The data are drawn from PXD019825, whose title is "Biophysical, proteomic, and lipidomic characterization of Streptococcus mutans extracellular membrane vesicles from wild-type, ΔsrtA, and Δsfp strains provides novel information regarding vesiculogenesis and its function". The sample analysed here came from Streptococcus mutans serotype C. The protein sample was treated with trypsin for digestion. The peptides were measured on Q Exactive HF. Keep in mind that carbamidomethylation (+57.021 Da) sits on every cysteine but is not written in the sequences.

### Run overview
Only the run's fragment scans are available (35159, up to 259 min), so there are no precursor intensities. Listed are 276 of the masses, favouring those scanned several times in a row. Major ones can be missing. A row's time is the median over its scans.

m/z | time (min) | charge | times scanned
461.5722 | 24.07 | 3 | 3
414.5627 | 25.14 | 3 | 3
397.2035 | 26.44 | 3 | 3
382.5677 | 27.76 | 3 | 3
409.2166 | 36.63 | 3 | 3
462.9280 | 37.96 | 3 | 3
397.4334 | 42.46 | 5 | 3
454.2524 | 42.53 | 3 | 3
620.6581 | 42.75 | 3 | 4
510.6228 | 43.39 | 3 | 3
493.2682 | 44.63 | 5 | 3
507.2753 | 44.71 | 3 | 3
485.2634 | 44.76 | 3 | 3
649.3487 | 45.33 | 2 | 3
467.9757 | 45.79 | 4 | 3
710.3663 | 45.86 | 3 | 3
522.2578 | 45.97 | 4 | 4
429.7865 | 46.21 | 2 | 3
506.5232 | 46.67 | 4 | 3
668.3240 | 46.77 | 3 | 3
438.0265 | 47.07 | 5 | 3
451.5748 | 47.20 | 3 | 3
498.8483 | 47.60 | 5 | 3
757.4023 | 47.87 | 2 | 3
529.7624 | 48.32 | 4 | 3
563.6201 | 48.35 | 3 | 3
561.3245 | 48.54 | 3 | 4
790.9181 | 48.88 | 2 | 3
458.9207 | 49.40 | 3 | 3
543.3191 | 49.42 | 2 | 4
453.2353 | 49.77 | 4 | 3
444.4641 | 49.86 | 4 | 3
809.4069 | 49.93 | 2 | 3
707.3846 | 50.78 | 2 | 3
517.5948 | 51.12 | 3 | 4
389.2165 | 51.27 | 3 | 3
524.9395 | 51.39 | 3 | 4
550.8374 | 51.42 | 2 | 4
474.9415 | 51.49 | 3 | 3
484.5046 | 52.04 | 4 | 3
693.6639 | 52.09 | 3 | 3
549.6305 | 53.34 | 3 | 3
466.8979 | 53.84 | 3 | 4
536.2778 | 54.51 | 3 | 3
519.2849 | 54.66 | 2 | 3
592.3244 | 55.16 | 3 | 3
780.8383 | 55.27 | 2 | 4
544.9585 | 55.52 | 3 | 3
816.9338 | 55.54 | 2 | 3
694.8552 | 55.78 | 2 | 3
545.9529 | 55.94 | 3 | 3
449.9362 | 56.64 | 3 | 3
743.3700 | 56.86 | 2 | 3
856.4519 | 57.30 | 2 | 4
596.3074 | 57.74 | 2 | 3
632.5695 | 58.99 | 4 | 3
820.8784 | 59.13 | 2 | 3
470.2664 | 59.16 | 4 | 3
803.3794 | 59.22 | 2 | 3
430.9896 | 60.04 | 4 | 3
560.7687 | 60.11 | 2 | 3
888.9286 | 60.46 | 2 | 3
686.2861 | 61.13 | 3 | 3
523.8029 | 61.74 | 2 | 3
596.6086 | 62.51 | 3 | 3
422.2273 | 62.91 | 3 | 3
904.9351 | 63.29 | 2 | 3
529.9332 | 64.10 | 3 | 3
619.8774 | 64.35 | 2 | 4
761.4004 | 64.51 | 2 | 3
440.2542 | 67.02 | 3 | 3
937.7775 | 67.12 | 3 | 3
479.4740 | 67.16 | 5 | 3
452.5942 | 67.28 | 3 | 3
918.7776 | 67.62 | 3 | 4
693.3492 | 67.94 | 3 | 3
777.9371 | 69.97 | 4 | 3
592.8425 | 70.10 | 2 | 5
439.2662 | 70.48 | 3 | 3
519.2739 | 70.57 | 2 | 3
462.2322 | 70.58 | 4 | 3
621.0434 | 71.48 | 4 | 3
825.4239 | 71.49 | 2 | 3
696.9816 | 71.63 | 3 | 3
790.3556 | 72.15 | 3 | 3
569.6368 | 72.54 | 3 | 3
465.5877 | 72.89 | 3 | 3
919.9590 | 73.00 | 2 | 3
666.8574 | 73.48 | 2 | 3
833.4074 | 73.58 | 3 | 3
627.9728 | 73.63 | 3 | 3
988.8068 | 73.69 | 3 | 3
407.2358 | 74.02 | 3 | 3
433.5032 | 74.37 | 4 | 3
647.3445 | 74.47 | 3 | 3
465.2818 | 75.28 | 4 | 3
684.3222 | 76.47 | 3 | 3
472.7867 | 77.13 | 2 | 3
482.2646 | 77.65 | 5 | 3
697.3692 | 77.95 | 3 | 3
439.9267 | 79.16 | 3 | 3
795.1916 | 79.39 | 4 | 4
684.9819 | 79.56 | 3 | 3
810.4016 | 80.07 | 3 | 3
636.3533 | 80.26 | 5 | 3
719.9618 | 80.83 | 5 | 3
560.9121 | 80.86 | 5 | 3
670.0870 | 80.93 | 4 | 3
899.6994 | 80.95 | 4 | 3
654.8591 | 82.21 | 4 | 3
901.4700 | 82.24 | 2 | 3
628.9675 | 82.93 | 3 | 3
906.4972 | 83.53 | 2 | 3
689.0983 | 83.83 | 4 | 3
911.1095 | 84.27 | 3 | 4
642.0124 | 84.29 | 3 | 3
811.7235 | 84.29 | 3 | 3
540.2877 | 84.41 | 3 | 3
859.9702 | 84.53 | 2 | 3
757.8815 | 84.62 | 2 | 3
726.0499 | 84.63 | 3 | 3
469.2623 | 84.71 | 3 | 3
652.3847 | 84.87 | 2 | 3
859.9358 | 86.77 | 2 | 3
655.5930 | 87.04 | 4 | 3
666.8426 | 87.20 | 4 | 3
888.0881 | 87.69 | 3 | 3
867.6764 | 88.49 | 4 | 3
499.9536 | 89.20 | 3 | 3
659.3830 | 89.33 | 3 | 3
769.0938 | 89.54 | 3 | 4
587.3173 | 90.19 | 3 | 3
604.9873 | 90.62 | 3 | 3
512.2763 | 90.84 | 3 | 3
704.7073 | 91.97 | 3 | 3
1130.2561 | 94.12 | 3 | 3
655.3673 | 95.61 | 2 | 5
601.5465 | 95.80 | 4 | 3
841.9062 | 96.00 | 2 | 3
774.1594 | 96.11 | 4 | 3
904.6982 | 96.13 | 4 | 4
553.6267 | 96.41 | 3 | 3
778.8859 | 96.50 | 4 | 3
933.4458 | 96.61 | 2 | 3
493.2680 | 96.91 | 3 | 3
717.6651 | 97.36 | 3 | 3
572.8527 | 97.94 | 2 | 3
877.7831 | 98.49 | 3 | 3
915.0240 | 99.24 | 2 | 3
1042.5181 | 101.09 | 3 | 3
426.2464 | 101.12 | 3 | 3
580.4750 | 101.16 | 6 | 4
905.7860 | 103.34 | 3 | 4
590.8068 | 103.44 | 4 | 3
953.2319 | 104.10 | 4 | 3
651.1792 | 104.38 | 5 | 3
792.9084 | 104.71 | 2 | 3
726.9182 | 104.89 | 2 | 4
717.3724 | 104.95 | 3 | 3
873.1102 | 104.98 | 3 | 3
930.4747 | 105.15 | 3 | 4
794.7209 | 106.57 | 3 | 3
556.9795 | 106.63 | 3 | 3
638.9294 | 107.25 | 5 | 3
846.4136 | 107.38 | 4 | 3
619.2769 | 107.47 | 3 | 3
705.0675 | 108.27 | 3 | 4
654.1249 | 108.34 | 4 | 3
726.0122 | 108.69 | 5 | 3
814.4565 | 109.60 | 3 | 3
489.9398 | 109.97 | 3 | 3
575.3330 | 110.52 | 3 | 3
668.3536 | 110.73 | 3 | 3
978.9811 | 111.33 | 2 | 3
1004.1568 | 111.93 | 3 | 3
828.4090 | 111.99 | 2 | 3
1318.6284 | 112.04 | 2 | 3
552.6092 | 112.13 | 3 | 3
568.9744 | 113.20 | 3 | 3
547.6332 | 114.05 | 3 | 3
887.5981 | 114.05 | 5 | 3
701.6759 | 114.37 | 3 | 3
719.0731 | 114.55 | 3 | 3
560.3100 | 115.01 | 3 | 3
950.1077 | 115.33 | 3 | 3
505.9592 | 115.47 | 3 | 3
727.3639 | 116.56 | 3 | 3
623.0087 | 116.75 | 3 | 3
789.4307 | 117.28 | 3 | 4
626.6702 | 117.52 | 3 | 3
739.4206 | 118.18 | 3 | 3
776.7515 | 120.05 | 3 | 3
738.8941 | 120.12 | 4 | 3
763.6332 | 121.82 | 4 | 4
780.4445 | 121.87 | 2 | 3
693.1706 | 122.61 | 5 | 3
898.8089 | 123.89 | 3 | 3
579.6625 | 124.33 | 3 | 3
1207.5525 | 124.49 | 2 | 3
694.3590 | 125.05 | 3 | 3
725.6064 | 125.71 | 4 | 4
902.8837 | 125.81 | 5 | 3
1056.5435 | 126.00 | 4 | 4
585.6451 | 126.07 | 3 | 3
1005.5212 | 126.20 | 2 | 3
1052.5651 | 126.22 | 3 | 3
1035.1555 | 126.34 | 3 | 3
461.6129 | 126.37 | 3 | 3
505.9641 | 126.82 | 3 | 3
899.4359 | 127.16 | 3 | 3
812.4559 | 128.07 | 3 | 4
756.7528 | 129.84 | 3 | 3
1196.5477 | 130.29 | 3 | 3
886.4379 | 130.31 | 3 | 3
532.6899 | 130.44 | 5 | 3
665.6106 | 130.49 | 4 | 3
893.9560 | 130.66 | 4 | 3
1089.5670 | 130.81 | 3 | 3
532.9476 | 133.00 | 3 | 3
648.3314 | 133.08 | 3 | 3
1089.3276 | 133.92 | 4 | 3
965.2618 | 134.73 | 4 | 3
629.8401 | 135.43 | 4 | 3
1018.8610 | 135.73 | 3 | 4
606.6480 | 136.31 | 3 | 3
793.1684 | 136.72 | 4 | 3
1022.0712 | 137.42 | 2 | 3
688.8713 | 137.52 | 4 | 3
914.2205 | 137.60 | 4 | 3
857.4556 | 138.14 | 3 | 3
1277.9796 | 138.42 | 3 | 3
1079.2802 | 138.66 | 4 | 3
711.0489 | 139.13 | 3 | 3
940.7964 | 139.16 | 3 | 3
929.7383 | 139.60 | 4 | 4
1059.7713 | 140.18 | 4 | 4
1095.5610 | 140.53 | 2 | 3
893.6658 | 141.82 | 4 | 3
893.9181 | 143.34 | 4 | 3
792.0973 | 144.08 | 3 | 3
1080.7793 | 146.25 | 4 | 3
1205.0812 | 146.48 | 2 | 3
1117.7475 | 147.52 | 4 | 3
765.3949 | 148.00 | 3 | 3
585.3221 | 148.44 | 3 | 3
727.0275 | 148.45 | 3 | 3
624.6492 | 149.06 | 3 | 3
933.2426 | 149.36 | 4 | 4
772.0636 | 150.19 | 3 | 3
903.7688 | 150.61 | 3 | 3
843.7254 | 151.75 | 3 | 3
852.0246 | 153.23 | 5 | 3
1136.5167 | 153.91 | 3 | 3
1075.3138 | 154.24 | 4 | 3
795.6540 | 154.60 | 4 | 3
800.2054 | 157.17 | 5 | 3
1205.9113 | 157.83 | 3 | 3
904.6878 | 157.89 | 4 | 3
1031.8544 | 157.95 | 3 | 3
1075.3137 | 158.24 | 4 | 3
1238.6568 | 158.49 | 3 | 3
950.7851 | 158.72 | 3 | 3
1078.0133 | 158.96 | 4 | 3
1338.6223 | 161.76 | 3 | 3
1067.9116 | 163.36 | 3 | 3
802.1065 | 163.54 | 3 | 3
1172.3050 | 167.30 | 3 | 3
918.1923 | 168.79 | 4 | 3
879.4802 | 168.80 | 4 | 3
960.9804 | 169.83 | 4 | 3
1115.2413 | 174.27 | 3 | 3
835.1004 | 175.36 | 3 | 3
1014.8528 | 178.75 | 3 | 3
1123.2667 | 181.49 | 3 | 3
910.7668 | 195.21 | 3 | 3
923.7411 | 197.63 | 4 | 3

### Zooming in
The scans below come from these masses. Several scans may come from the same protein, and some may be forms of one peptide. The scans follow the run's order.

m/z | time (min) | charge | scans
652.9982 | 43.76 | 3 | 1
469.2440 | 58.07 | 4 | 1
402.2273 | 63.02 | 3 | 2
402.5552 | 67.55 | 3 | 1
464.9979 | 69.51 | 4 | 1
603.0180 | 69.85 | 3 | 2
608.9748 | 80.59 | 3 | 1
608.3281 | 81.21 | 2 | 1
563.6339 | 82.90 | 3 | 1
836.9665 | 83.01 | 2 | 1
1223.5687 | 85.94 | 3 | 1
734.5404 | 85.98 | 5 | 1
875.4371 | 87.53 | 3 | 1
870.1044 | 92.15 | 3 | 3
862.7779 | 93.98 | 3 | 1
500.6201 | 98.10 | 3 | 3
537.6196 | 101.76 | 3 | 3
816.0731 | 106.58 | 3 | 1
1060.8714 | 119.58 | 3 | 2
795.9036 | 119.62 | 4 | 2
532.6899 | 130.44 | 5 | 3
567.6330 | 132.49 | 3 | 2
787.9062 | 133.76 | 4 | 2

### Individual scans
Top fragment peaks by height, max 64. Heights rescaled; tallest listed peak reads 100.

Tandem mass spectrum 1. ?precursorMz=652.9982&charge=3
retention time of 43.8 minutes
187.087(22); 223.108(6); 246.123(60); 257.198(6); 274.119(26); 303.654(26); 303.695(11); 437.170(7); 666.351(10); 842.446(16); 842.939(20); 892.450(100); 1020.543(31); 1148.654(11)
Peptide matches:
  SWSYGEVKKPETINYR: probable
Protein: DNA-directed RNA polymerase subunit beta' (rpoC, Q8DS47)
Annotated peaks: [(666.351, "y5"), (892.450, "y7"), (1020.543, "y8"), (1148.654, "y9"), (842.446, "y14^2"), (274.119, "b2"), (246.123, "a2"), (257.198, "internal KK")]

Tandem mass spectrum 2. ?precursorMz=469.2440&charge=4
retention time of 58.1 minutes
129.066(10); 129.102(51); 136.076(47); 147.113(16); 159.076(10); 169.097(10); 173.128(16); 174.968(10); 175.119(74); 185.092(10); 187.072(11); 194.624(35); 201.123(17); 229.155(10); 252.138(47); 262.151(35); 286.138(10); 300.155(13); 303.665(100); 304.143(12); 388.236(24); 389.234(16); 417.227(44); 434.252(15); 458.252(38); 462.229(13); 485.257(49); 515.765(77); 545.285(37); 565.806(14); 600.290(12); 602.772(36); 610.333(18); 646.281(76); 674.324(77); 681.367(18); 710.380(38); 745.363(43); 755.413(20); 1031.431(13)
Peptide matches:
  RM[Oxidation]LQEAVDALIDN[Deamidated]GRR: confident
Protein: DNA-directed RNA polymerase subunit beta' (rpoC, Q8DS47)
Annotated peaks: [(175.119, "y1"), (194.624, "y3^2"), (252.138, "y4^2"), (458.252, "y8^2"), (515.765, "y9^2"), (304.143, "b2"), (417.227, "b3"), (545.285, "b4"), (674.324, "b5"), (745.363, "b6"), (485.257, "y4-18"), (600.290, "y5-18"), (610.333, "b5-64"), (681.367, "b6-64"), (389.234, "a3"), (159.076, "internal DA-28"), (187.072, "internal DA"), (286.138, "internal AVD"), (300.155, "internal EAV")]

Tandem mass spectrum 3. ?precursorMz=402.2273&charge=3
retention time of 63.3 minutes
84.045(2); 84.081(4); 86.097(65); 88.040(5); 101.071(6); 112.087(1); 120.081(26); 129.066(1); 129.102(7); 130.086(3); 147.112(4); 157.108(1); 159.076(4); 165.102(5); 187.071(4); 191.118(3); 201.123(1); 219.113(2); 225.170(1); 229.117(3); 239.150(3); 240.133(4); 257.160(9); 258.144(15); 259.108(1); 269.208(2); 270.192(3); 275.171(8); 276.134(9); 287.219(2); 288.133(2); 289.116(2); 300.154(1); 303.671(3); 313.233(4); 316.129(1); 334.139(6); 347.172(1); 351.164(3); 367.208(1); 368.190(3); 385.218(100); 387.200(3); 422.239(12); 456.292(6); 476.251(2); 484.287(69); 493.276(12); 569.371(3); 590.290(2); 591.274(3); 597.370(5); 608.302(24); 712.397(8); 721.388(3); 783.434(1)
Peptide matches:
  RLDVLDAFQK: confident
Protein: DNA-directed RNA polymerase subunit beta' (rpoC, Q8DS47)
Annotated peaks: [(147.112, "y1"), (275.171, "y2"), (422.239, "y3"), (493.276, "y4"), (608.302, "y5"), (721.388, "y6"), (270.192, "b2"), (385.218, "b3"), (484.287, "b4"), (597.370, "b5"), (712.397, "b6"), (783.434, "b7"), (129.102, "y1-18"), (130.086, "y1-17"), (257.160, "y2-18"), (258.144, "y2-17"), (476.251, "y4-17"), (590.290, "y5-18"), (591.274, "y5-17"), (367.208, "b3-18"), (368.190, "b3-17"), (456.292, "a4"), (159.076, "internal DA-28"), (187.071, "internal DA"), (191.118, "internal AF-28"), (201.123, "internal LD-28"), (219.113, "internal AF"), (229.117, "internal LD"), (276.134, "internal FQ"), (300.154, "internal LDA"), (334.139, "internal DAF"), (347.172, "internal AFQ"), (84.045, "immonium Q-17"), (84.081, "immonium K-17"), (86.097, "immonium L/I"), (88.040, "immonium D"), (101.071, "immonium Q"), (112.087, "immonium R-17"), (120.081, "immonium F")]

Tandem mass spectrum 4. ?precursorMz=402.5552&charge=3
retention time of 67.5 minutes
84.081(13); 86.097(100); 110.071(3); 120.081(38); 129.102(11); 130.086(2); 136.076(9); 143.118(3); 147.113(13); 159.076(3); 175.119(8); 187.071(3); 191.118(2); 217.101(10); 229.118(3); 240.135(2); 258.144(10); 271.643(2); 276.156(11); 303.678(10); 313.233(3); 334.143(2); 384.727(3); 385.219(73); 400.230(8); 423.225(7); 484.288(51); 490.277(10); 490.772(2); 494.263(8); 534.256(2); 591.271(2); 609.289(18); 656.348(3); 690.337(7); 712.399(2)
Compared with scan 3, this peptide measures about 0.98 Da heavier. Recurring here: that scan's b3, b4, b6 and y1. Moved by the same mass: scan 3's y2 to 276.156, y3 to 423.225, y4 to 494.263, y5 to 609.289.
Peptide matches:
  RLDVLDAFQ[Deamidated]K: confident
Protein: DNA-directed RNA polymerase subunit beta' (rpoC, Q8DS47)
Annotated peaks: [(147.113, "y1"), (276.156, "y2"), (423.225, "y3"), (494.263, "y4"), (609.289, "y5"), (385.219, "b3"), (484.288, "b4"), (712.399, "b6"), (129.102, "y1-18"), (130.086, "y1-17"), (258.144, "y2-18"), (159.076, "internal DA-28"), (187.071, "internal DA"), (229.118, "internal LD"), (84.081, "immonium K-17"), (86.097, "immonium L/I"), (120.081, "immonium F")]

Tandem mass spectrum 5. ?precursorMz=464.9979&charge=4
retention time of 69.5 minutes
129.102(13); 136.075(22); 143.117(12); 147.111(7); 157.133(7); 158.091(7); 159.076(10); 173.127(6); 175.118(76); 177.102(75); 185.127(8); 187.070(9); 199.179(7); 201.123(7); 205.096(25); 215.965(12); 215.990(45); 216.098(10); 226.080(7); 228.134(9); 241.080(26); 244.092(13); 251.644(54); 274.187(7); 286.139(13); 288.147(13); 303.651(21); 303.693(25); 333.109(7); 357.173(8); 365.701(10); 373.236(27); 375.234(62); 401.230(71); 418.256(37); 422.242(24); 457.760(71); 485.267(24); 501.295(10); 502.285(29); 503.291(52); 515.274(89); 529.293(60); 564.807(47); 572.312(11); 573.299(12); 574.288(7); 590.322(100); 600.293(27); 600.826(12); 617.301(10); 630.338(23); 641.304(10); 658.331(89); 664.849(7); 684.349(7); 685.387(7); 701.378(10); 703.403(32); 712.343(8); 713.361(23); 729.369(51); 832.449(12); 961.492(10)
Peptide matches:
  RMLQEAVDALIDNGRR: confident
Protein: DNA-directed RNA polymerase subunit beta' (rpoC, Q8DS47)
Annotated peaks: [(175.118, "y1"), (502.285, "y4"), (251.644, "y4^2"), (617.301, "y5"), (365.701, "y6^2"), (422.242, "y7^2"), (457.760, "y8^2"), (515.274, "y9^2"), (564.807, "y10^2"), (664.849, "y12^2"), (288.147, "b2"), (401.230, "b3"), (201.123, "b3^2"), (529.293, "b4"), (658.331, "b5"), (729.369, "b6"), (158.091, "y1-17"), (600.293, "y5-17"), (713.361, "y6-17"), (641.304, "b5-17"), (712.343, "b6-17"), (373.236, "a3"), (501.295, "a4"), (630.338, "a5"), (701.378, "a6"), (157.133, "internal AL-28"), (159.076, "internal DA-28"), (185.127, "internal AL"), (187.070, "internal DA"), (286.139, "internal AVD"), (357.173, "internal AVDA")]
Probable second peptide in the scan: GFLNEELSQTVR [z=3] - b2 205.096, y2 274.187, y3 375.234, y4 503.291, y5 590.322, y6 703.403, y7 832.449, y8 961.492

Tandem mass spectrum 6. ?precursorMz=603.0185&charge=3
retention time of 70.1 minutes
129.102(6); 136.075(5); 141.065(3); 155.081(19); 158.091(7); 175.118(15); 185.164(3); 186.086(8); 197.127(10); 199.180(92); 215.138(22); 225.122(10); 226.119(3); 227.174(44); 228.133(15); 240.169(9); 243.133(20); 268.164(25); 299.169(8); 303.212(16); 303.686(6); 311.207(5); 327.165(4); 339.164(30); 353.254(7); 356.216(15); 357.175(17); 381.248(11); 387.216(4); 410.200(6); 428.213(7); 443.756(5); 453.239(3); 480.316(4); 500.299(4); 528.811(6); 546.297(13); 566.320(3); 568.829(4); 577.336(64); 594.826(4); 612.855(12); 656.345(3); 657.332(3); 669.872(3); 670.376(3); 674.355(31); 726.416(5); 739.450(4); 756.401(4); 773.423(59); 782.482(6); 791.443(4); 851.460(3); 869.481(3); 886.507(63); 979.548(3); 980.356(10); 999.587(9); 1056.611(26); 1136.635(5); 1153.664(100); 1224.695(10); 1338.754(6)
Peptide matches:
  LLELNAPGIIVQNEKR: confident
Protein: DNA-directed RNA polymerase subunit beta' (rpoC, Q8DS47)
Annotated peaks: [(175.118, "y1"), (303.212, "y2"), (546.297, "y4"), (674.355, "y5"), (773.423, "y6"), (387.216, "y6^2"), (886.507, "y7"), (443.756, "y7^2"), (999.587, "y8"), (500.299, "y8^2"), (1056.611, "y9"), (528.811, "y9^2"), (1153.664, "y10"), (577.336, "y10^2"), (1224.695, "y11"), (612.855, "y11^2"), (1338.754, "y12"), (669.872, "y12^2"), (726.416, "y13^2"), (227.174, "b2"), (356.216, "b3"), (158.091, "y1-17"), (656.345, "y5-18"), (657.332, "y5-17"), (756.401, "y6-17"), (869.481, "y7-17"), (1136.635, "y10-17"), (566.320, "b5-17"), (199.180, "a2"), (155.081, "internal PG"), (186.086, "internal NA"), (215.138, "internal LE-28"), (225.122, "internal LE-18"), (226.119, "internal APG"), (228.133, "internal LN"), (243.133, "internal LE"), (268.164, "internal PGI"), (299.169, "internal LNA"), (339.164, "internal ELN-18"), (357.175, "internal ELN"), (381.248, "internal PGII"), (428.213, "internal ELNA"), (480.316, "internal PGIIV"), (670.376, "y12^2 isotope")]

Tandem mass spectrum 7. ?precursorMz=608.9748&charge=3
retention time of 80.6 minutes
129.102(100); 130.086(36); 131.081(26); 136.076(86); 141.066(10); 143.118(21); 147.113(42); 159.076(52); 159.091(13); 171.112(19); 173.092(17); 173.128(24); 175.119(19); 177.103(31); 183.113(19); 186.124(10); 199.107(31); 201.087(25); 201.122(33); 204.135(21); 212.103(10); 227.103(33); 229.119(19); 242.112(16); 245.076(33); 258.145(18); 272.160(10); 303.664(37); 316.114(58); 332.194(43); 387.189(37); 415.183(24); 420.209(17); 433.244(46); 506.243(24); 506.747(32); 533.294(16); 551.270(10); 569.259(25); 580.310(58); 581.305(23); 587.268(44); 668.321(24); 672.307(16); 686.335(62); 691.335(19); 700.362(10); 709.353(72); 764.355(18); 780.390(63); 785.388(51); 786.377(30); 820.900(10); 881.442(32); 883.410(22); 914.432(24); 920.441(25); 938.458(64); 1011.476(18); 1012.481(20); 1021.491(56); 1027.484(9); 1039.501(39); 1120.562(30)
Peptide matches: unknown
Part of the spectrum fits: TGLDEAVVTGTAEFTGQK [z=3] - y1 147.113, b2 159.076, b3 272.160, y3 332.194, b4 387.189, y4 433.244, y5 580.310, b6 587.268, b7 686.335, y6 709.353, y7 780.390, y8 881.442, y9 938.458, y10 1039.501

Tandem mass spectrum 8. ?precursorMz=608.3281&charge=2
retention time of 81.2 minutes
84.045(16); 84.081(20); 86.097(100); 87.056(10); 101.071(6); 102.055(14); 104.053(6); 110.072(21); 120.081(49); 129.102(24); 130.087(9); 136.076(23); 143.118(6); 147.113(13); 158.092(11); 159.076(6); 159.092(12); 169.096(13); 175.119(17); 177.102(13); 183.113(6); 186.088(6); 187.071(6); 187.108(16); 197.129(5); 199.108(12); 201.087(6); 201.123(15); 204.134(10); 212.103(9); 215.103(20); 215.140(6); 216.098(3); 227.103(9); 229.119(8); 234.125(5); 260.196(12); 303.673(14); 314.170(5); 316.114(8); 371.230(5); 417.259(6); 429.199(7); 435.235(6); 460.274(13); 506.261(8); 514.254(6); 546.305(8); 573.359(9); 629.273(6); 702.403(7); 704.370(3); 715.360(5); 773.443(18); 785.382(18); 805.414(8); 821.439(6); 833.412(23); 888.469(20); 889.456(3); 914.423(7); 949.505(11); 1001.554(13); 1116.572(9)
Peptide matches:
  VDLDAEIAELK: confident
Protein: DNA-directed RNA polymerase subunit beta' (rpoC, Q8DS47)
Annotated peaks: [(147.113, "y1"), (260.196, "y2"), (460.274, "y4"), (573.359, "y5"), (702.403, "y6"), (773.443, "y7"), (888.469, "y8"), (1001.554, "y9"), (1116.572, "y10"), (215.103, "b2"), (514.254, "b5"), (129.102, "y1-18"), (130.087, "y1-17"), (371.230, "y3-18"), (187.108, "a2"), (314.170, "internal AEI"), (316.114, "internal DAE"), (429.199, "internal LDAE"), (84.045, "immonium E-18"), (84.081, "immonium K-17"), (86.097, "immonium L/I"), (102.055, "immonium E")]

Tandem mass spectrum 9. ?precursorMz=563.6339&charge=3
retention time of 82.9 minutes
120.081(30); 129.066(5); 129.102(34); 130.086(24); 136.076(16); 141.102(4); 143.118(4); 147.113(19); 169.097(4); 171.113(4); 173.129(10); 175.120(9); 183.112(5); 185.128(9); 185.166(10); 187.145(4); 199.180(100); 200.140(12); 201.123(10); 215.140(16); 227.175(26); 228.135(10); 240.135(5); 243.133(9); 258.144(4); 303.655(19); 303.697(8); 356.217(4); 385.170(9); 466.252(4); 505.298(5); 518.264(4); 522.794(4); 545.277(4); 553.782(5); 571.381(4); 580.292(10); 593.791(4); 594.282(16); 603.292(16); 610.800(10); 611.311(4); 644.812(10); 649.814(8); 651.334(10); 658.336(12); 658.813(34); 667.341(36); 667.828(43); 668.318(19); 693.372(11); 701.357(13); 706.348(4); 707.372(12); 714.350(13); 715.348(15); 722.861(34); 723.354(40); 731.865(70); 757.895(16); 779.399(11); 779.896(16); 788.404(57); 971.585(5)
Compared with scan 6, the neutral mass is about 118.15 Da lighter. The peaks in common include scan 6's b2 and b3. Shifted by that mass, divided by the ion's charge: scan 6's y10^2 to 518.264 (y9^2 here), y11^2 to 553.782 (y10^2 here), y12^2 to 610.800 (y11^2 here), y13^2 to 667.341 (y12^2 here).
Peptide matches:
  LLELNAPGIIVQNEK, carrying a calcium ion in place of two protons (+37.947 Da) at an undetermined site: probable
Protein: DNA-directed RNA polymerase subunit beta' (rpoC, Q8DS47)
Annotated peaks: [(147.113, "y1"), (518.264, "y9^2"), (553.782, "y10^2"), (610.800, "y11^2"), (667.341, "y12^2"), (731.865, "y13^2"), (788.404, "y14^2"), (227.175, "b2"), (356.217, "b3"), (129.102, "y1-18"), (130.086, "y1-17"), (658.336, "y12-18^2"), (722.861, "y13-18^2"), (723.354, "y13-17^2"), (779.399, "y14-18^2"), (779.896, "y14-17^2"), (199.180, "a2"), (141.102, "internal AP-28"), (143.118, "internal GI-28"), (169.097, "internal AP"), (171.113, "internal GI"), (200.140, "internal LN-28"), (215.140, "internal LE-28"), (228.135, "internal LN"), (243.133, "internal LE")]

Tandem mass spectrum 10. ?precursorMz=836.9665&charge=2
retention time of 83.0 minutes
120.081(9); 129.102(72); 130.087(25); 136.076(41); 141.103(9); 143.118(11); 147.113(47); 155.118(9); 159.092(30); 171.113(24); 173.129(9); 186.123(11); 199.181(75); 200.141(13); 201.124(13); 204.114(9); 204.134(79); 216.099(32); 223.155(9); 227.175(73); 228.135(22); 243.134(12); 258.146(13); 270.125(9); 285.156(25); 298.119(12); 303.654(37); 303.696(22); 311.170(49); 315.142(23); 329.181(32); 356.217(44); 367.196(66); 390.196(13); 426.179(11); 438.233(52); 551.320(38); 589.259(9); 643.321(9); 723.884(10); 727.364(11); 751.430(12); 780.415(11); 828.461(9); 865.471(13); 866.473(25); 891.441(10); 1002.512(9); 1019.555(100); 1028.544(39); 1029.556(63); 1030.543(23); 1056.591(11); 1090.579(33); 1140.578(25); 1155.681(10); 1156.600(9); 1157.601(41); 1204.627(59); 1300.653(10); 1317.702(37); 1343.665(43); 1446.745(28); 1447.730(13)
Peptide matches: not identified

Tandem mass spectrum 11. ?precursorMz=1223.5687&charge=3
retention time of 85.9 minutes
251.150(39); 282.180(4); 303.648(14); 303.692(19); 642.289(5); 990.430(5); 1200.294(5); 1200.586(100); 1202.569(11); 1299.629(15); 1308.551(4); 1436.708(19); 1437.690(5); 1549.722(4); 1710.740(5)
Peptide matches:
  LHPLACEAYNADFDGDQMAIHVPLSEEAQAEAR: possible
Protein: DNA-directed RNA polymerase subunit beta' (rpoC, Q8DS47), if the peptide is right
Annotated peaks: [(990.430, "y9"), (1200.586, "y11"), (1299.629, "y12"), (1436.708, "y13"), (251.150, "b2"), (282.180, "internal PLA"), (642.289, "internal PLACEA")]

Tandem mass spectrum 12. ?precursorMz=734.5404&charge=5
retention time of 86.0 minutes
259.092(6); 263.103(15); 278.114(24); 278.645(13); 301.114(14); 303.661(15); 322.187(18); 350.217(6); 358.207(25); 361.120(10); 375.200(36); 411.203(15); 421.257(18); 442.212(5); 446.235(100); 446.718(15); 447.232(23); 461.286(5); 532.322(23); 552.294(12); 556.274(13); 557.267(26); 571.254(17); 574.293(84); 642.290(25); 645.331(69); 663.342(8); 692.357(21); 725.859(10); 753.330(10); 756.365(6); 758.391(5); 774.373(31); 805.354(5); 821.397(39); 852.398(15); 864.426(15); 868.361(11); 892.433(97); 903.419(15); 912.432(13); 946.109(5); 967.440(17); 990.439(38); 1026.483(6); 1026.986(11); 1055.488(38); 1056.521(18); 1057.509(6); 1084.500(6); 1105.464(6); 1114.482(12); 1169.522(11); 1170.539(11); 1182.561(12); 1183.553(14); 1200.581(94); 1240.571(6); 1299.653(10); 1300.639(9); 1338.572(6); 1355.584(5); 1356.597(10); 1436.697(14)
Peptide matches:
  LHPLACEAYNADFDGDQMAIHVPLSEEAQAEAR: confident
Protein: DNA-directed RNA polymerase subunit beta' (rpoC, Q8DS47)
Annotated peaks: [(375.200, "y3"), (446.235, "y4"), (574.293, "y5"), (645.331, "y6"), (774.373, "y7"), (903.419, "y8"), (990.439, "y9"), (1200.581, "y11"), (1299.653, "y12"), (1436.697, "y13"), (1026.483, "y19^2"), (461.286, "b4"), (532.322, "b5"), (692.357, "b6"), (821.397, "b7"), (411.203, "b7^2"), (892.433, "b8"), (446.718, "b8^2"), (1055.488, "b9"), (1169.522, "b10"), (1240.571, "b11"), (1355.584, "b12"), (556.274, "y5-18"), (557.267, "y5-17"), (278.645, "y5-18^2"), (756.365, "y7-18"), (1182.561, "y11-18"), (1183.553, "y11-17"), (1338.572, "b12-17"), (259.092, "internal EE"), (263.103, "internal DF"), (278.114, "internal YN"), (301.114, "internal NAD"), (322.187, "internal AIH"), (350.217, "internal IHV"), (361.120, "internal ACE"), (421.257, "internal AIHV"), (442.212, "internal PLAC"), (571.254, "internal PLACE"), (642.290, "internal PLACEA"), (1026.986, "y19^2 isotope")]

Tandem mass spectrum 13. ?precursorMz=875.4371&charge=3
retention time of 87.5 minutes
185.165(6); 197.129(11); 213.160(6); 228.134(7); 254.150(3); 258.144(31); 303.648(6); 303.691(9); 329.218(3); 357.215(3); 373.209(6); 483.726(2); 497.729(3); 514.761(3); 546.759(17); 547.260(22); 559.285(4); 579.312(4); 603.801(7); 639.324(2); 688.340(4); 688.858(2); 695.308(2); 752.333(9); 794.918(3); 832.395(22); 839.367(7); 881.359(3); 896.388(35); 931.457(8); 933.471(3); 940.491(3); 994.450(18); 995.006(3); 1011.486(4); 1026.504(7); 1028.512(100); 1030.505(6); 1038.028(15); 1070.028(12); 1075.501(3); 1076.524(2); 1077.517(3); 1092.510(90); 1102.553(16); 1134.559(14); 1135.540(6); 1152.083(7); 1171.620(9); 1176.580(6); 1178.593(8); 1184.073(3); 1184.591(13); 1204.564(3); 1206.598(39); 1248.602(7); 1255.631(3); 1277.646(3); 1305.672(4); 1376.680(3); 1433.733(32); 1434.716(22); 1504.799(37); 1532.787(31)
Peptide matches:
  SGLVESGDNIVIVAGVPVGSGGTNTM[Oxidation]R + a sodium ion in place of a proton (+21.982 Da) (site open): probable
Protein: Pyruvate kinase (pykF, Q8DTX7)
Annotated peaks: [(695.308, "y6"), (752.333, "y7"), (839.367, "y8"), (896.388, "y9"), (1092.510, "y11"), (546.759, "y11^2"), (1248.602, "y13"), (1026.504, "y21^2"), (1070.028, "y22^2"), (1134.559, "y23^2"), (1184.073, "y24^2"), (258.144, "b3"), (357.215, "b4"), (881.359, "b9"), (994.450, "b10"), (1206.598, "b12"), (1305.672, "b13"), (1376.680, "b14"), (1433.733, "b15"), (1532.787, "b16"), (688.340, "y7-64"), (832.395, "y9-64"), (931.457, "y10-64"), (1028.512, "y11-64"), (514.761, "y11-64^2"), (1255.631, "y14-64"), (1038.028, "y22-64^2"), (1102.553, "y23-64^2"), (1152.083, "y24-64^2"), (1075.501, "b11-18"), (329.218, "a4"), (1504.799, "a16"), (185.165, "internal LV-28"), (197.129, "internal VP"), (213.160, "internal LV"), (228.134, "internal NI"), (254.150, "internal GVP"), (547.260, "y11^2 isotope")]

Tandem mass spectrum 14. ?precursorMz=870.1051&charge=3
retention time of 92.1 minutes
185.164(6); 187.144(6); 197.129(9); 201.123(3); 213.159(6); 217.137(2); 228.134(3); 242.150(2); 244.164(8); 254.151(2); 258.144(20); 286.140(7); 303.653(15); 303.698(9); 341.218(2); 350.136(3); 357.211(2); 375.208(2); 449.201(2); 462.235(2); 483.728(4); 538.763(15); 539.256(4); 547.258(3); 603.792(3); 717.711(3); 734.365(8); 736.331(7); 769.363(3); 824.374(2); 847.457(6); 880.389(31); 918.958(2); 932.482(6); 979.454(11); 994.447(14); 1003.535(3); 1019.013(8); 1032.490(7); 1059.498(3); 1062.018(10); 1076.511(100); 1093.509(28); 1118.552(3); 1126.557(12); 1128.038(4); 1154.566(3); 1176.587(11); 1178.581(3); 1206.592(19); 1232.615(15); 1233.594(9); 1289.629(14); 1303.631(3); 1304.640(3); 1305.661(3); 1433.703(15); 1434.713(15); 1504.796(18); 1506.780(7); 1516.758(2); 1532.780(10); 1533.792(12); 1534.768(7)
Against scan 13, the neutral mass is about 16.00 Da lighter. Recurring here: that scan's b3, b4, b10, b12, b13, b15 and b16. Moved by the same mass, divided by the ion's charge: that scan's y7 to 736.331, y9 to 880.389, y11 to 1076.511, y11^2 to 538.763, y13 to 1232.615.
Peptide matches:
  SGLVESGDNIVIVAGVPVGSGGTNTMR and a sodium ion in place of a proton (+21.982 Da), position not fixed by the fragments: probable
Protein: Pyruvate kinase (pykF, Q8DTX7)
Annotated peaks: [(736.331, "y7"), (880.389, "y9"), (979.454, "y10"), (1076.511, "y11"), (538.763, "y11^2"), (1232.615, "y13"), (1303.631, "y14"), (1062.018, "y22^2"), (1126.557, "y23^2"), (258.144, "b3"), (357.211, "b4"), (994.447, "b10"), (1093.509, "b11"), (1206.592, "b12"), (1305.661, "b13"), (1433.703, "b15"), (1532.780, "b16"), (1059.498, "y11-17"), (1504.796, "a16"), (1304.640, "precursor^2"), (185.164, "internal LV-28"), (197.129, "internal VP"), (213.159, "internal LV"), (228.134, "internal NI"), (254.151, "internal GVP"), (341.218, "internal IVAG"), (1434.713, "b15 isotope"), (1533.792, "b16 isotope")]

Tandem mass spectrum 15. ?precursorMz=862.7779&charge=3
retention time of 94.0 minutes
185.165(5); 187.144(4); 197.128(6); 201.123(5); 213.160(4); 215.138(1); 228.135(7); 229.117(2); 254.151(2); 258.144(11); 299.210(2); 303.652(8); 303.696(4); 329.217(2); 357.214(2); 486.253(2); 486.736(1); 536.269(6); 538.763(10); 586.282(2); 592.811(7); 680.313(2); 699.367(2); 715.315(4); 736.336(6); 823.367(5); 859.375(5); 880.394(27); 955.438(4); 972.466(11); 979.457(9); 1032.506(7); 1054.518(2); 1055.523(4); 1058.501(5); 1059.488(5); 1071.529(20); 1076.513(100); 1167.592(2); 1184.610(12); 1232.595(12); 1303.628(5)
Relative to scan 14, the neutral mass is about 21.98 Da lighter. Recurring here: scan 14's b4, y7, y9, y10, y11, y11^2, y13 and y14. Moved by the same mass: that scan's b10 to 972.466, b11 to 1071.529, b12 to 1184.610.
Peptide matches:
  SGLVESGDNIVIVAGVPVGSGGTNTMR: confident
Protein: Pyruvate kinase (pykF, Q8DTX7)
Annotated peaks: [(736.336, "y7"), (823.367, "y8"), (880.394, "y9"), (979.457, "y10"), (1076.513, "y11"), (538.763, "y11^2"), (1232.595, "y13"), (1303.628, "y14"), (258.144, "b3"), (357.214, "b4"), (486.253, "b5"), (859.375, "b9"), (972.466, "b10"), (1071.529, "b11"), (1184.610, "b12"), (1058.501, "y11-18"), (1059.488, "y11-17"), (955.438, "b10-17"), (1167.592, "b12-17"), (329.217, "a4"), (185.165, "internal LV-28"), (197.128, "internal VP"), (201.123, "internal VE-28"), (213.160, "internal LV"), (228.135, "internal NI"), (229.117, "internal VE")]

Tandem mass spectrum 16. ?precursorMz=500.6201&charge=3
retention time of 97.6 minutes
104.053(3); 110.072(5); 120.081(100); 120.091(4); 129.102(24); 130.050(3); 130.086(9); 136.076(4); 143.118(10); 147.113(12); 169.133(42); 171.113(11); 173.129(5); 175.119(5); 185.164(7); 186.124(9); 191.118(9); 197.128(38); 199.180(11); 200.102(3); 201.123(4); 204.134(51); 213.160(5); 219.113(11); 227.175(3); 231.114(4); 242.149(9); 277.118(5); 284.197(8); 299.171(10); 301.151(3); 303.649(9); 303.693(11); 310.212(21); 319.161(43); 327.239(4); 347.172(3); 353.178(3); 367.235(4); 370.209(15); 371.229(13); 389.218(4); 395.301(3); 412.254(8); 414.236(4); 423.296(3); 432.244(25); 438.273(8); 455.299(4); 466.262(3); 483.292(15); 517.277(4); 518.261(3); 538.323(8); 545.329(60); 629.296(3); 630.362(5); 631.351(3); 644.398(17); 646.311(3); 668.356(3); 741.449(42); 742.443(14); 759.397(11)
Peptide matches:
  LGIQAFEPVLIDGK: confident
Protein: DNA-directed RNA polymerase subunit beta' (rpoC, Q8DS47)
Annotated peaks: [(147.113, "y1"), (204.134, "y2"), (319.161, "y3"), (432.244, "y4"), (545.329, "y5"), (644.398, "y6"), (741.449, "y7"), (371.229, "y7^2"), (171.113, "b2"), (284.197, "b3"), (412.254, "b4"), (483.292, "b5"), (630.362, "b6"), (759.397, "b7"), (129.102, "y1-18"), (130.086, "y1-17"), (186.124, "y2-18"), (301.151, "y3-18"), (414.236, "y4-18"), (466.262, "b5-17"), (143.118, "a2"), (455.299, "a5"), (169.133, "internal PV-28"), (185.164, "internal VL-28"), (191.118, "internal AF-28"), (197.128, "internal PV"), (199.180, "internal LI-28"), (200.102, "internal QA"), (213.160, "internal VL"), (219.113, "internal AF"), (227.175, "internal LI"), (242.149, "internal IQ"), (277.118, "internal FE"), (299.171, "internal GIQ"), (310.212, "internal PVL"), (347.172, "internal QAF"), (370.209, "internal GIQA"), (423.296, "internal PVLI"), (538.323, "internal PVLID"), (120.081, "immonium F")]

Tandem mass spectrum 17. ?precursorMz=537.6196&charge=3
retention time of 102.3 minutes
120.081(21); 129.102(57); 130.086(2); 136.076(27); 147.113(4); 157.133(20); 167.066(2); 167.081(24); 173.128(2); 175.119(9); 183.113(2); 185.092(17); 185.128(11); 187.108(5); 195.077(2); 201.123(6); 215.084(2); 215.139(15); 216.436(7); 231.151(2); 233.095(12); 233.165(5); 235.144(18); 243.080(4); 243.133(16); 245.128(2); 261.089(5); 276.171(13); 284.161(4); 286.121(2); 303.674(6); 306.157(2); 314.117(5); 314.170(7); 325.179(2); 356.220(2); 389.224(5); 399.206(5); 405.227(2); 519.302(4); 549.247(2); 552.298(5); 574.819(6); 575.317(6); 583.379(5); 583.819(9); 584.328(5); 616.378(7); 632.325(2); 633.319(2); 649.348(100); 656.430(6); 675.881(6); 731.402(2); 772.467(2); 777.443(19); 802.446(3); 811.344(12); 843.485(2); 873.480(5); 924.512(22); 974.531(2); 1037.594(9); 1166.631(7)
Peptide matches:
  EMAIELFKPFVMR: confident
Protein: DNA-directed RNA polymerase subunit beta' (rpoC, Q8DS47)
Annotated peaks: [(175.119, "y1"), (306.157, "y2"), (405.227, "y3"), (552.298, "y4"), (649.348, "y5"), (325.179, "y5^2"), (777.443, "y6"), (389.224, "y6^2"), (924.512, "y7"), (1037.594, "y8"), (519.302, "y8^2"), (1166.631, "y9"), (583.819, "y9^2"), (675.881, "y11^2"), (261.089, "b2"), (632.325, "y5-17"), (574.819, "y9-18^2"), (243.080, "b2-18"), (314.117, "b3-18"), (233.095, "a2"), (157.133, "internal AI-28"), (185.128, "internal AI"), (215.139, "internal IE-28"), (243.133, "internal IE"), (245.128, "internal PF"), (276.171, "internal FK"), (314.170, "internal AIE"), (356.220, "internal IEL"), (120.081, "immonium F"), (575.317, "y9-18^2 isotope")]

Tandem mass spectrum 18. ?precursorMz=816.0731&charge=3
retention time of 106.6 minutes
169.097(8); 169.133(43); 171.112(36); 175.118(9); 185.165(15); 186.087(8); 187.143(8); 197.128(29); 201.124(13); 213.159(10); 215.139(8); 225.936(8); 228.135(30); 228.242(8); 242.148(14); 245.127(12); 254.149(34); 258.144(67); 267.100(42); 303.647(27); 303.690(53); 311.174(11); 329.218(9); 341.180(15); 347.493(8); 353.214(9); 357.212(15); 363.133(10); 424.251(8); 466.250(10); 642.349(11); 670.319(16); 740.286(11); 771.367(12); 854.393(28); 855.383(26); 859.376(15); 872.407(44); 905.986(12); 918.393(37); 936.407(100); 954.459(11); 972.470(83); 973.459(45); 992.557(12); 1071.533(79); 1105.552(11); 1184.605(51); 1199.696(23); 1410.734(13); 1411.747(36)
Relative to scan 15, this peptide measures about 140.11 Da lighter. The peaks in common include that scan's b3, b4, b9, b10, b11 and b12. Shifted by that mass: that scan's y9 to 740.286 (y8 here), y11 to 936.407 (y10 here).
Peptide matches:
  SGLVESGDNIVIVAGVPVGSGGTNTM[Oxidation]: probable
Protein: Pyruvate kinase (pykF, Q8DTX7)
Annotated peaks: [(267.100, "y2"), (740.286, "y8"), (936.407, "y10"), (258.144, "b3"), (357.212, "b4"), (859.376, "b9"), (972.470, "b10"), (1071.533, "b11"), (1184.605, "b12"), (1411.747, "b15"), (363.133, "y3-18"), (872.407, "y10-64"), (918.393, "y10-18"), (954.459, "b10-18"), (329.218, "a4"), (169.133, "internal VP-28"), (171.112, "internal GL"), (185.165, "internal LV-28"), (197.128, "internal VP"), (213.159, "internal LV"), (228.135, "internal NI"), (254.149, "internal GVP"), (341.180, "internal PVGS")]

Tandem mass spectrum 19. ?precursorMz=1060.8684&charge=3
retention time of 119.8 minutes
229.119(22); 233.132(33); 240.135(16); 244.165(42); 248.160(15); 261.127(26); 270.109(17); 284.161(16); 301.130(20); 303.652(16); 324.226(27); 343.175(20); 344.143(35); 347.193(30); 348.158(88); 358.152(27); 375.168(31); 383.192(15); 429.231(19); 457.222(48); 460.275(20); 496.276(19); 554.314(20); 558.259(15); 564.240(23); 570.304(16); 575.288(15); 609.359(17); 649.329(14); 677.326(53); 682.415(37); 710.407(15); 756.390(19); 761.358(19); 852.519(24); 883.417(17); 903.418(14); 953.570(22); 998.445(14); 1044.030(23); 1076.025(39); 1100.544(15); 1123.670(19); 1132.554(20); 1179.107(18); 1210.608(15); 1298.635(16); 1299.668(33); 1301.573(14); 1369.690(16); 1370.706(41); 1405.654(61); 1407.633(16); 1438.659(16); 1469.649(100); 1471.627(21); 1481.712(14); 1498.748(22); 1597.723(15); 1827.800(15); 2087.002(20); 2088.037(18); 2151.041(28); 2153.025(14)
Peptide matches:
  SLM[Oxidation]INWGVIPILTEKPASTDDM[Oxidation]FEIAEK: probable
Protein: Pyruvate kinase (pykF, Q8DTX7)
Annotated peaks: [(347.193, "y3"), (460.275, "y4"), (883.417, "y7"), (998.445, "y8"), (1301.573, "y11"), (1469.649, "y13"), (1597.723, "y14"), (1827.800, "y16"), (2151.041, "y19"), (1076.025, "y19^2"), (1132.554, "y20^2"), (1210.608, "y22^2"), (348.158, "b3"), (575.288, "b5"), (761.358, "b6"), (1044.030, "y19-64^2"), (1481.712, "y26-18^2"), (284.161, "b3-64"), (558.259, "b5-17"), (324.226, "internal IPI"), (343.175, "internal WGV"), (375.168, "internal M[Oxidation]IN"), (554.314, "internal PILTE"), (682.415, "internal PILTEK")]

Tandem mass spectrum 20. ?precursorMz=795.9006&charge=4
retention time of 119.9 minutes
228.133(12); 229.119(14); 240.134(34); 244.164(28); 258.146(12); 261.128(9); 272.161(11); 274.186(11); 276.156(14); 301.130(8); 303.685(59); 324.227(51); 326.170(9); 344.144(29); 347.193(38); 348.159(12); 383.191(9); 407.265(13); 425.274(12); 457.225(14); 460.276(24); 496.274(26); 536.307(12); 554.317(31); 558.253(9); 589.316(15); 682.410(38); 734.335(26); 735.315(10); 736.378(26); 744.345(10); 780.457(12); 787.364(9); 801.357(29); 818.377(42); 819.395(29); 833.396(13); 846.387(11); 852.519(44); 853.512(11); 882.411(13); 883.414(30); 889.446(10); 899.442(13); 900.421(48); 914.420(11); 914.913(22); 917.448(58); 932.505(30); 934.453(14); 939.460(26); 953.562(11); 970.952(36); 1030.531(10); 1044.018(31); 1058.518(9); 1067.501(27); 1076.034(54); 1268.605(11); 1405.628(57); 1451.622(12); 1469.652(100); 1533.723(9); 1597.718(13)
The same neutral mass as scan 19, in a different charge state and at about the same time. Shared peaks include scan 19's b3, y3, y4, y7, y13, y14 and y19^2.
Peptide matches:
  SLM[Oxidation]INWGVIPILTEKPASTDDM[Oxidation]FEIAEK: confident
Protein: Pyruvate kinase (pykF, Q8DTX7)
Annotated peaks: [(276.156, "y2"), (347.193, "y3"), (460.276, "y4"), (589.316, "y5"), (736.378, "y6"), (883.414, "y7"), (1469.652, "y13"), (735.315, "y13^2"), (1597.718, "y14"), (914.420, "y16^2"), (970.952, "y17^2"), (1076.034, "y19^2"), (348.159, "b3"), (818.377, "b7"), (917.448, "b8"), (1030.531, "b9"), (258.146, "y2-18"), (1451.622, "y13-18"), (1533.723, "y14-64"), (882.411, "y16-64^2"), (1044.018, "y19-64^2"), (1067.501, "y19-17^2"), (558.253, "b5-17"), (744.345, "b6-17"), (801.357, "b7-17"), (899.442, "b8-18"), (900.421, "b8-17"), (228.133, "internal IN"), (301.130, "internal NW"), (324.227, "internal IPI"), (425.274, "internal PILT"), (554.317, "internal PILTE"), (682.410, "internal PILTEK")]

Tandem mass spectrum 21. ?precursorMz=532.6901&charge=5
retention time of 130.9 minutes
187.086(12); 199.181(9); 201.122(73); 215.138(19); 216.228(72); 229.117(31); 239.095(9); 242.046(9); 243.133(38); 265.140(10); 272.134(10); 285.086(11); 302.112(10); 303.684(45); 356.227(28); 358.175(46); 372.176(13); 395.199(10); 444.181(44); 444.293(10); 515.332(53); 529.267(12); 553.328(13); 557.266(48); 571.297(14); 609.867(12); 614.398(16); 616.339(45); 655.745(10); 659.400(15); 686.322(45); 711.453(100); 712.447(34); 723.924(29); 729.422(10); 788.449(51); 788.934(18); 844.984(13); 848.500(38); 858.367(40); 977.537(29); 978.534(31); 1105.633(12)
Peptide matches:
  GDDRIWDILEEVIKEHPVLLNR: confident
Protein: DNA-directed RNA polymerase subunit beta' (rpoC, Q8DS47)
Annotated peaks: [(515.332, "y4"), (614.398, "y5"), (711.453, "y6"), (356.227, "y6^2"), (848.500, "y7"), (977.537, "y8"), (1105.633, "y9"), (553.328, "y9^2"), (609.867, "y10^2"), (659.400, "y11^2"), (723.924, "y12^2"), (788.449, "y13^2"), (844.984, "y14^2"), (444.181, "b4"), (557.266, "b5"), (372.176, "b6^2"), (858.367, "b7"), (272.134, "y2-17"), (529.267, "a5"), (201.122, "internal DI-28"), (215.138, "internal LE-28"), (229.117, "internal DI"), (243.133, "internal LE"), (302.112, "internal WD"), (395.199, "internal KEH"), (571.297, "internal DRIW"), (978.534, "y8 isotope")]

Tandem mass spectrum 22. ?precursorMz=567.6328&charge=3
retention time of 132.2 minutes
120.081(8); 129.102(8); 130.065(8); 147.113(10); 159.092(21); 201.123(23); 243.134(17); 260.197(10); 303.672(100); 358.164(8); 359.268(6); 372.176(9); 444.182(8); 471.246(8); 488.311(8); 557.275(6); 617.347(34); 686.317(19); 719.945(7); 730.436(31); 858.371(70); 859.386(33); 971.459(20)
Compared with scan 21, this peptide measures about 958.54 Da lighter. Recurring here: scan 21's b4, b5, b6^2 and b7.
Peptide matches:
  GDDRIWDILEEVIK: confident
Protein: DNA-directed RNA polymerase subunit beta' (rpoC, Q8DS47)
Annotated peaks: [(147.113, "y1"), (260.197, "y2"), (359.268, "y3"), (488.311, "y4"), (617.347, "y5"), (730.436, "y6"), (444.182, "b4"), (557.275, "b5"), (372.176, "b6^2"), (858.371, "b7"), (971.459, "b8"), (129.102, "y1-18"), (243.134, "internal LE"), (358.164, "internal EEV"), (471.246, "internal DILE"), (159.092, "immonium W")]

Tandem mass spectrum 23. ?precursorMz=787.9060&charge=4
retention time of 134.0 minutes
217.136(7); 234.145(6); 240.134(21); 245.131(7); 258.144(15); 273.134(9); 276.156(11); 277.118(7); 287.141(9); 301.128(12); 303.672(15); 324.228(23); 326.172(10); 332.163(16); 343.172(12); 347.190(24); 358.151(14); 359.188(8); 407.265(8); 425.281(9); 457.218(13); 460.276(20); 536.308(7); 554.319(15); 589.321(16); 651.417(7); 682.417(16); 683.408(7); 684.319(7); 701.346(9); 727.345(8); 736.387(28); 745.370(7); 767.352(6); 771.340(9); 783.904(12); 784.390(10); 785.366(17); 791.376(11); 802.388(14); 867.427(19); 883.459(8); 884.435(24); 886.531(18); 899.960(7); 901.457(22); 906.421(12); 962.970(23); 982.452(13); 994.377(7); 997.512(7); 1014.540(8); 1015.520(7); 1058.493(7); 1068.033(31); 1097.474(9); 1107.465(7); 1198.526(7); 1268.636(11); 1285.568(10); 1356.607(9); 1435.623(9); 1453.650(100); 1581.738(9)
Compared with scan 20, this peptide measures about 31.98 Da lighter. Shared peaks include that scan's y2, y3, y4, y5 and y6.
Peptide matches:
  SLMINWGVIPILTEKPASTDDMFEIAEK: confident
Protein: Pyruvate kinase (pykF, Q8DTX7)
Annotated peaks: [(276.156, "y2"), (347.190, "y3"), (460.276, "y4"), (589.321, "y5"), (736.387, "y6"), (867.427, "y7"), (982.452, "y8"), (1097.474, "y9"), (1198.526, "y10"), (1285.568, "y11"), (1356.607, "y12"), (1453.650, "y13"), (1581.738, "y14"), (791.376, "y14^2"), (906.421, "y16^2"), (962.970, "y17^2"), (1068.033, "y19^2"), (332.163, "b3"), (745.370, "b6"), (802.388, "b7"), (901.457, "b8"), (1014.540, "b9"), (258.144, "y2-18"), (1435.623, "y13-18"), (784.390, "b7-18"), (785.366, "b7-17"), (883.459, "b8-18"), (884.435, "b8-17"), (997.512, "b9-17"), (217.136, "internal LM-28"), (245.131, "internal LM"), (273.134, "internal NW-28"), (277.118, "internal FE"), (301.128, "internal NW"), (324.228, "internal IPI"), (358.151, "internal NWG"), (457.218, "internal NWGV"), (554.319, "internal PILTE"), (682.417, "internal PILTEK")]

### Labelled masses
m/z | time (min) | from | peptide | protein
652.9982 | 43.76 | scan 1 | SWSYGEVKKPETINYR | rpoC
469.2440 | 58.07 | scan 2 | RM[Oxidation]LQEAVDALIDN[Deamidated]GRR | rpoC
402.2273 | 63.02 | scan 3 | RLDVLDAFQK | rpoC
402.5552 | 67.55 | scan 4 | RLDVLDAFQ[Deamidated]K | rpoC
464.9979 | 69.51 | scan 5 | RMLQEAVDALIDNGRR | rpoC
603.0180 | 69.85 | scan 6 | LLELNAPGIIVQNEKR | rpoC
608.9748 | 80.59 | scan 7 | unknown | -
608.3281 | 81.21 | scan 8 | VDLDAEIAELK | rpoC
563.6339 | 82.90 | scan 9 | LLELNAPGIIVQNEK plus a calcium ion in place of two protons (+37.947 Da), site not determined | rpoC
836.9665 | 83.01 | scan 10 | unknown | -
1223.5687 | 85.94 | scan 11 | LHPLACEAYNADFDGDQMAIHVPLSEEAQAEAR (uncertain) | rpoC, if the peptide is right
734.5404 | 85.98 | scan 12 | LHPLACEAYNADFDGDQMAIHVPLSEEAQAEAR | rpoC
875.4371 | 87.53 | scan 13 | SGLVESGDNIVIVAGVPVGSGGTNTM[Oxidation]R + a sodium ion in place of a proton (+21.982 Da) (site open) | pykF
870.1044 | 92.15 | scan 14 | SGLVESGDNIVIVAGVPVGSGGTNTMR and a sodium ion in place of a proton (+21.982 Da), position not fixed by the fragments | pykF
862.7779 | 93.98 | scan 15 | SGLVESGDNIVIVAGVPVGSGGTNTMR | pykF
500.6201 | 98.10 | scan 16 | LGIQAFEPVLIDGK | rpoC
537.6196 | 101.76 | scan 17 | EMAIELFKPFVMR | rpoC
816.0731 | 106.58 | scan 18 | SGLVESGDNIVIVAGVPVGSGGTNTM[Oxidation] | pykF
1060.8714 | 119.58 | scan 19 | SLM[Oxidation]INWGVIPILTEKPASTDDM[Oxidation]FEIAEK | pykF
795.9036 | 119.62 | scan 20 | SLM[Oxidation]INWGVIPILTEKPASTDDM[Oxidation]FEIAEK | pykF
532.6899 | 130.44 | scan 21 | GDDRIWDILEEVIKEHPVLLNR | rpoC
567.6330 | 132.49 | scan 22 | GDDRIWDILEEVIK | rpoC
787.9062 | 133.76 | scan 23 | SLMINWGVIPILTEKPASTDDMFEIAEK | pykF

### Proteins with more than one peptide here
- Scans 1, 2, 3, 4, 5, 6, 8, 9, 12, 16, 17, 21 and 22: 11 peptides of DNA-directed RNA polymerase subunit beta' (rpoC, Q8DS47). These scans cover residues 22-37, 183-193, 210-219, 272-302, 361-373, 394-415, 422-435 and 439-471 of its 1209 residues. Scan 11 may belong here too.
- Scans 13, 14, 15, 18, 19, 20 and 23: 3 peptides of Pyruvate kinase (pykF, Q8DTX7). These scans cover residues 437-464 and 469-495 of its 500 residues.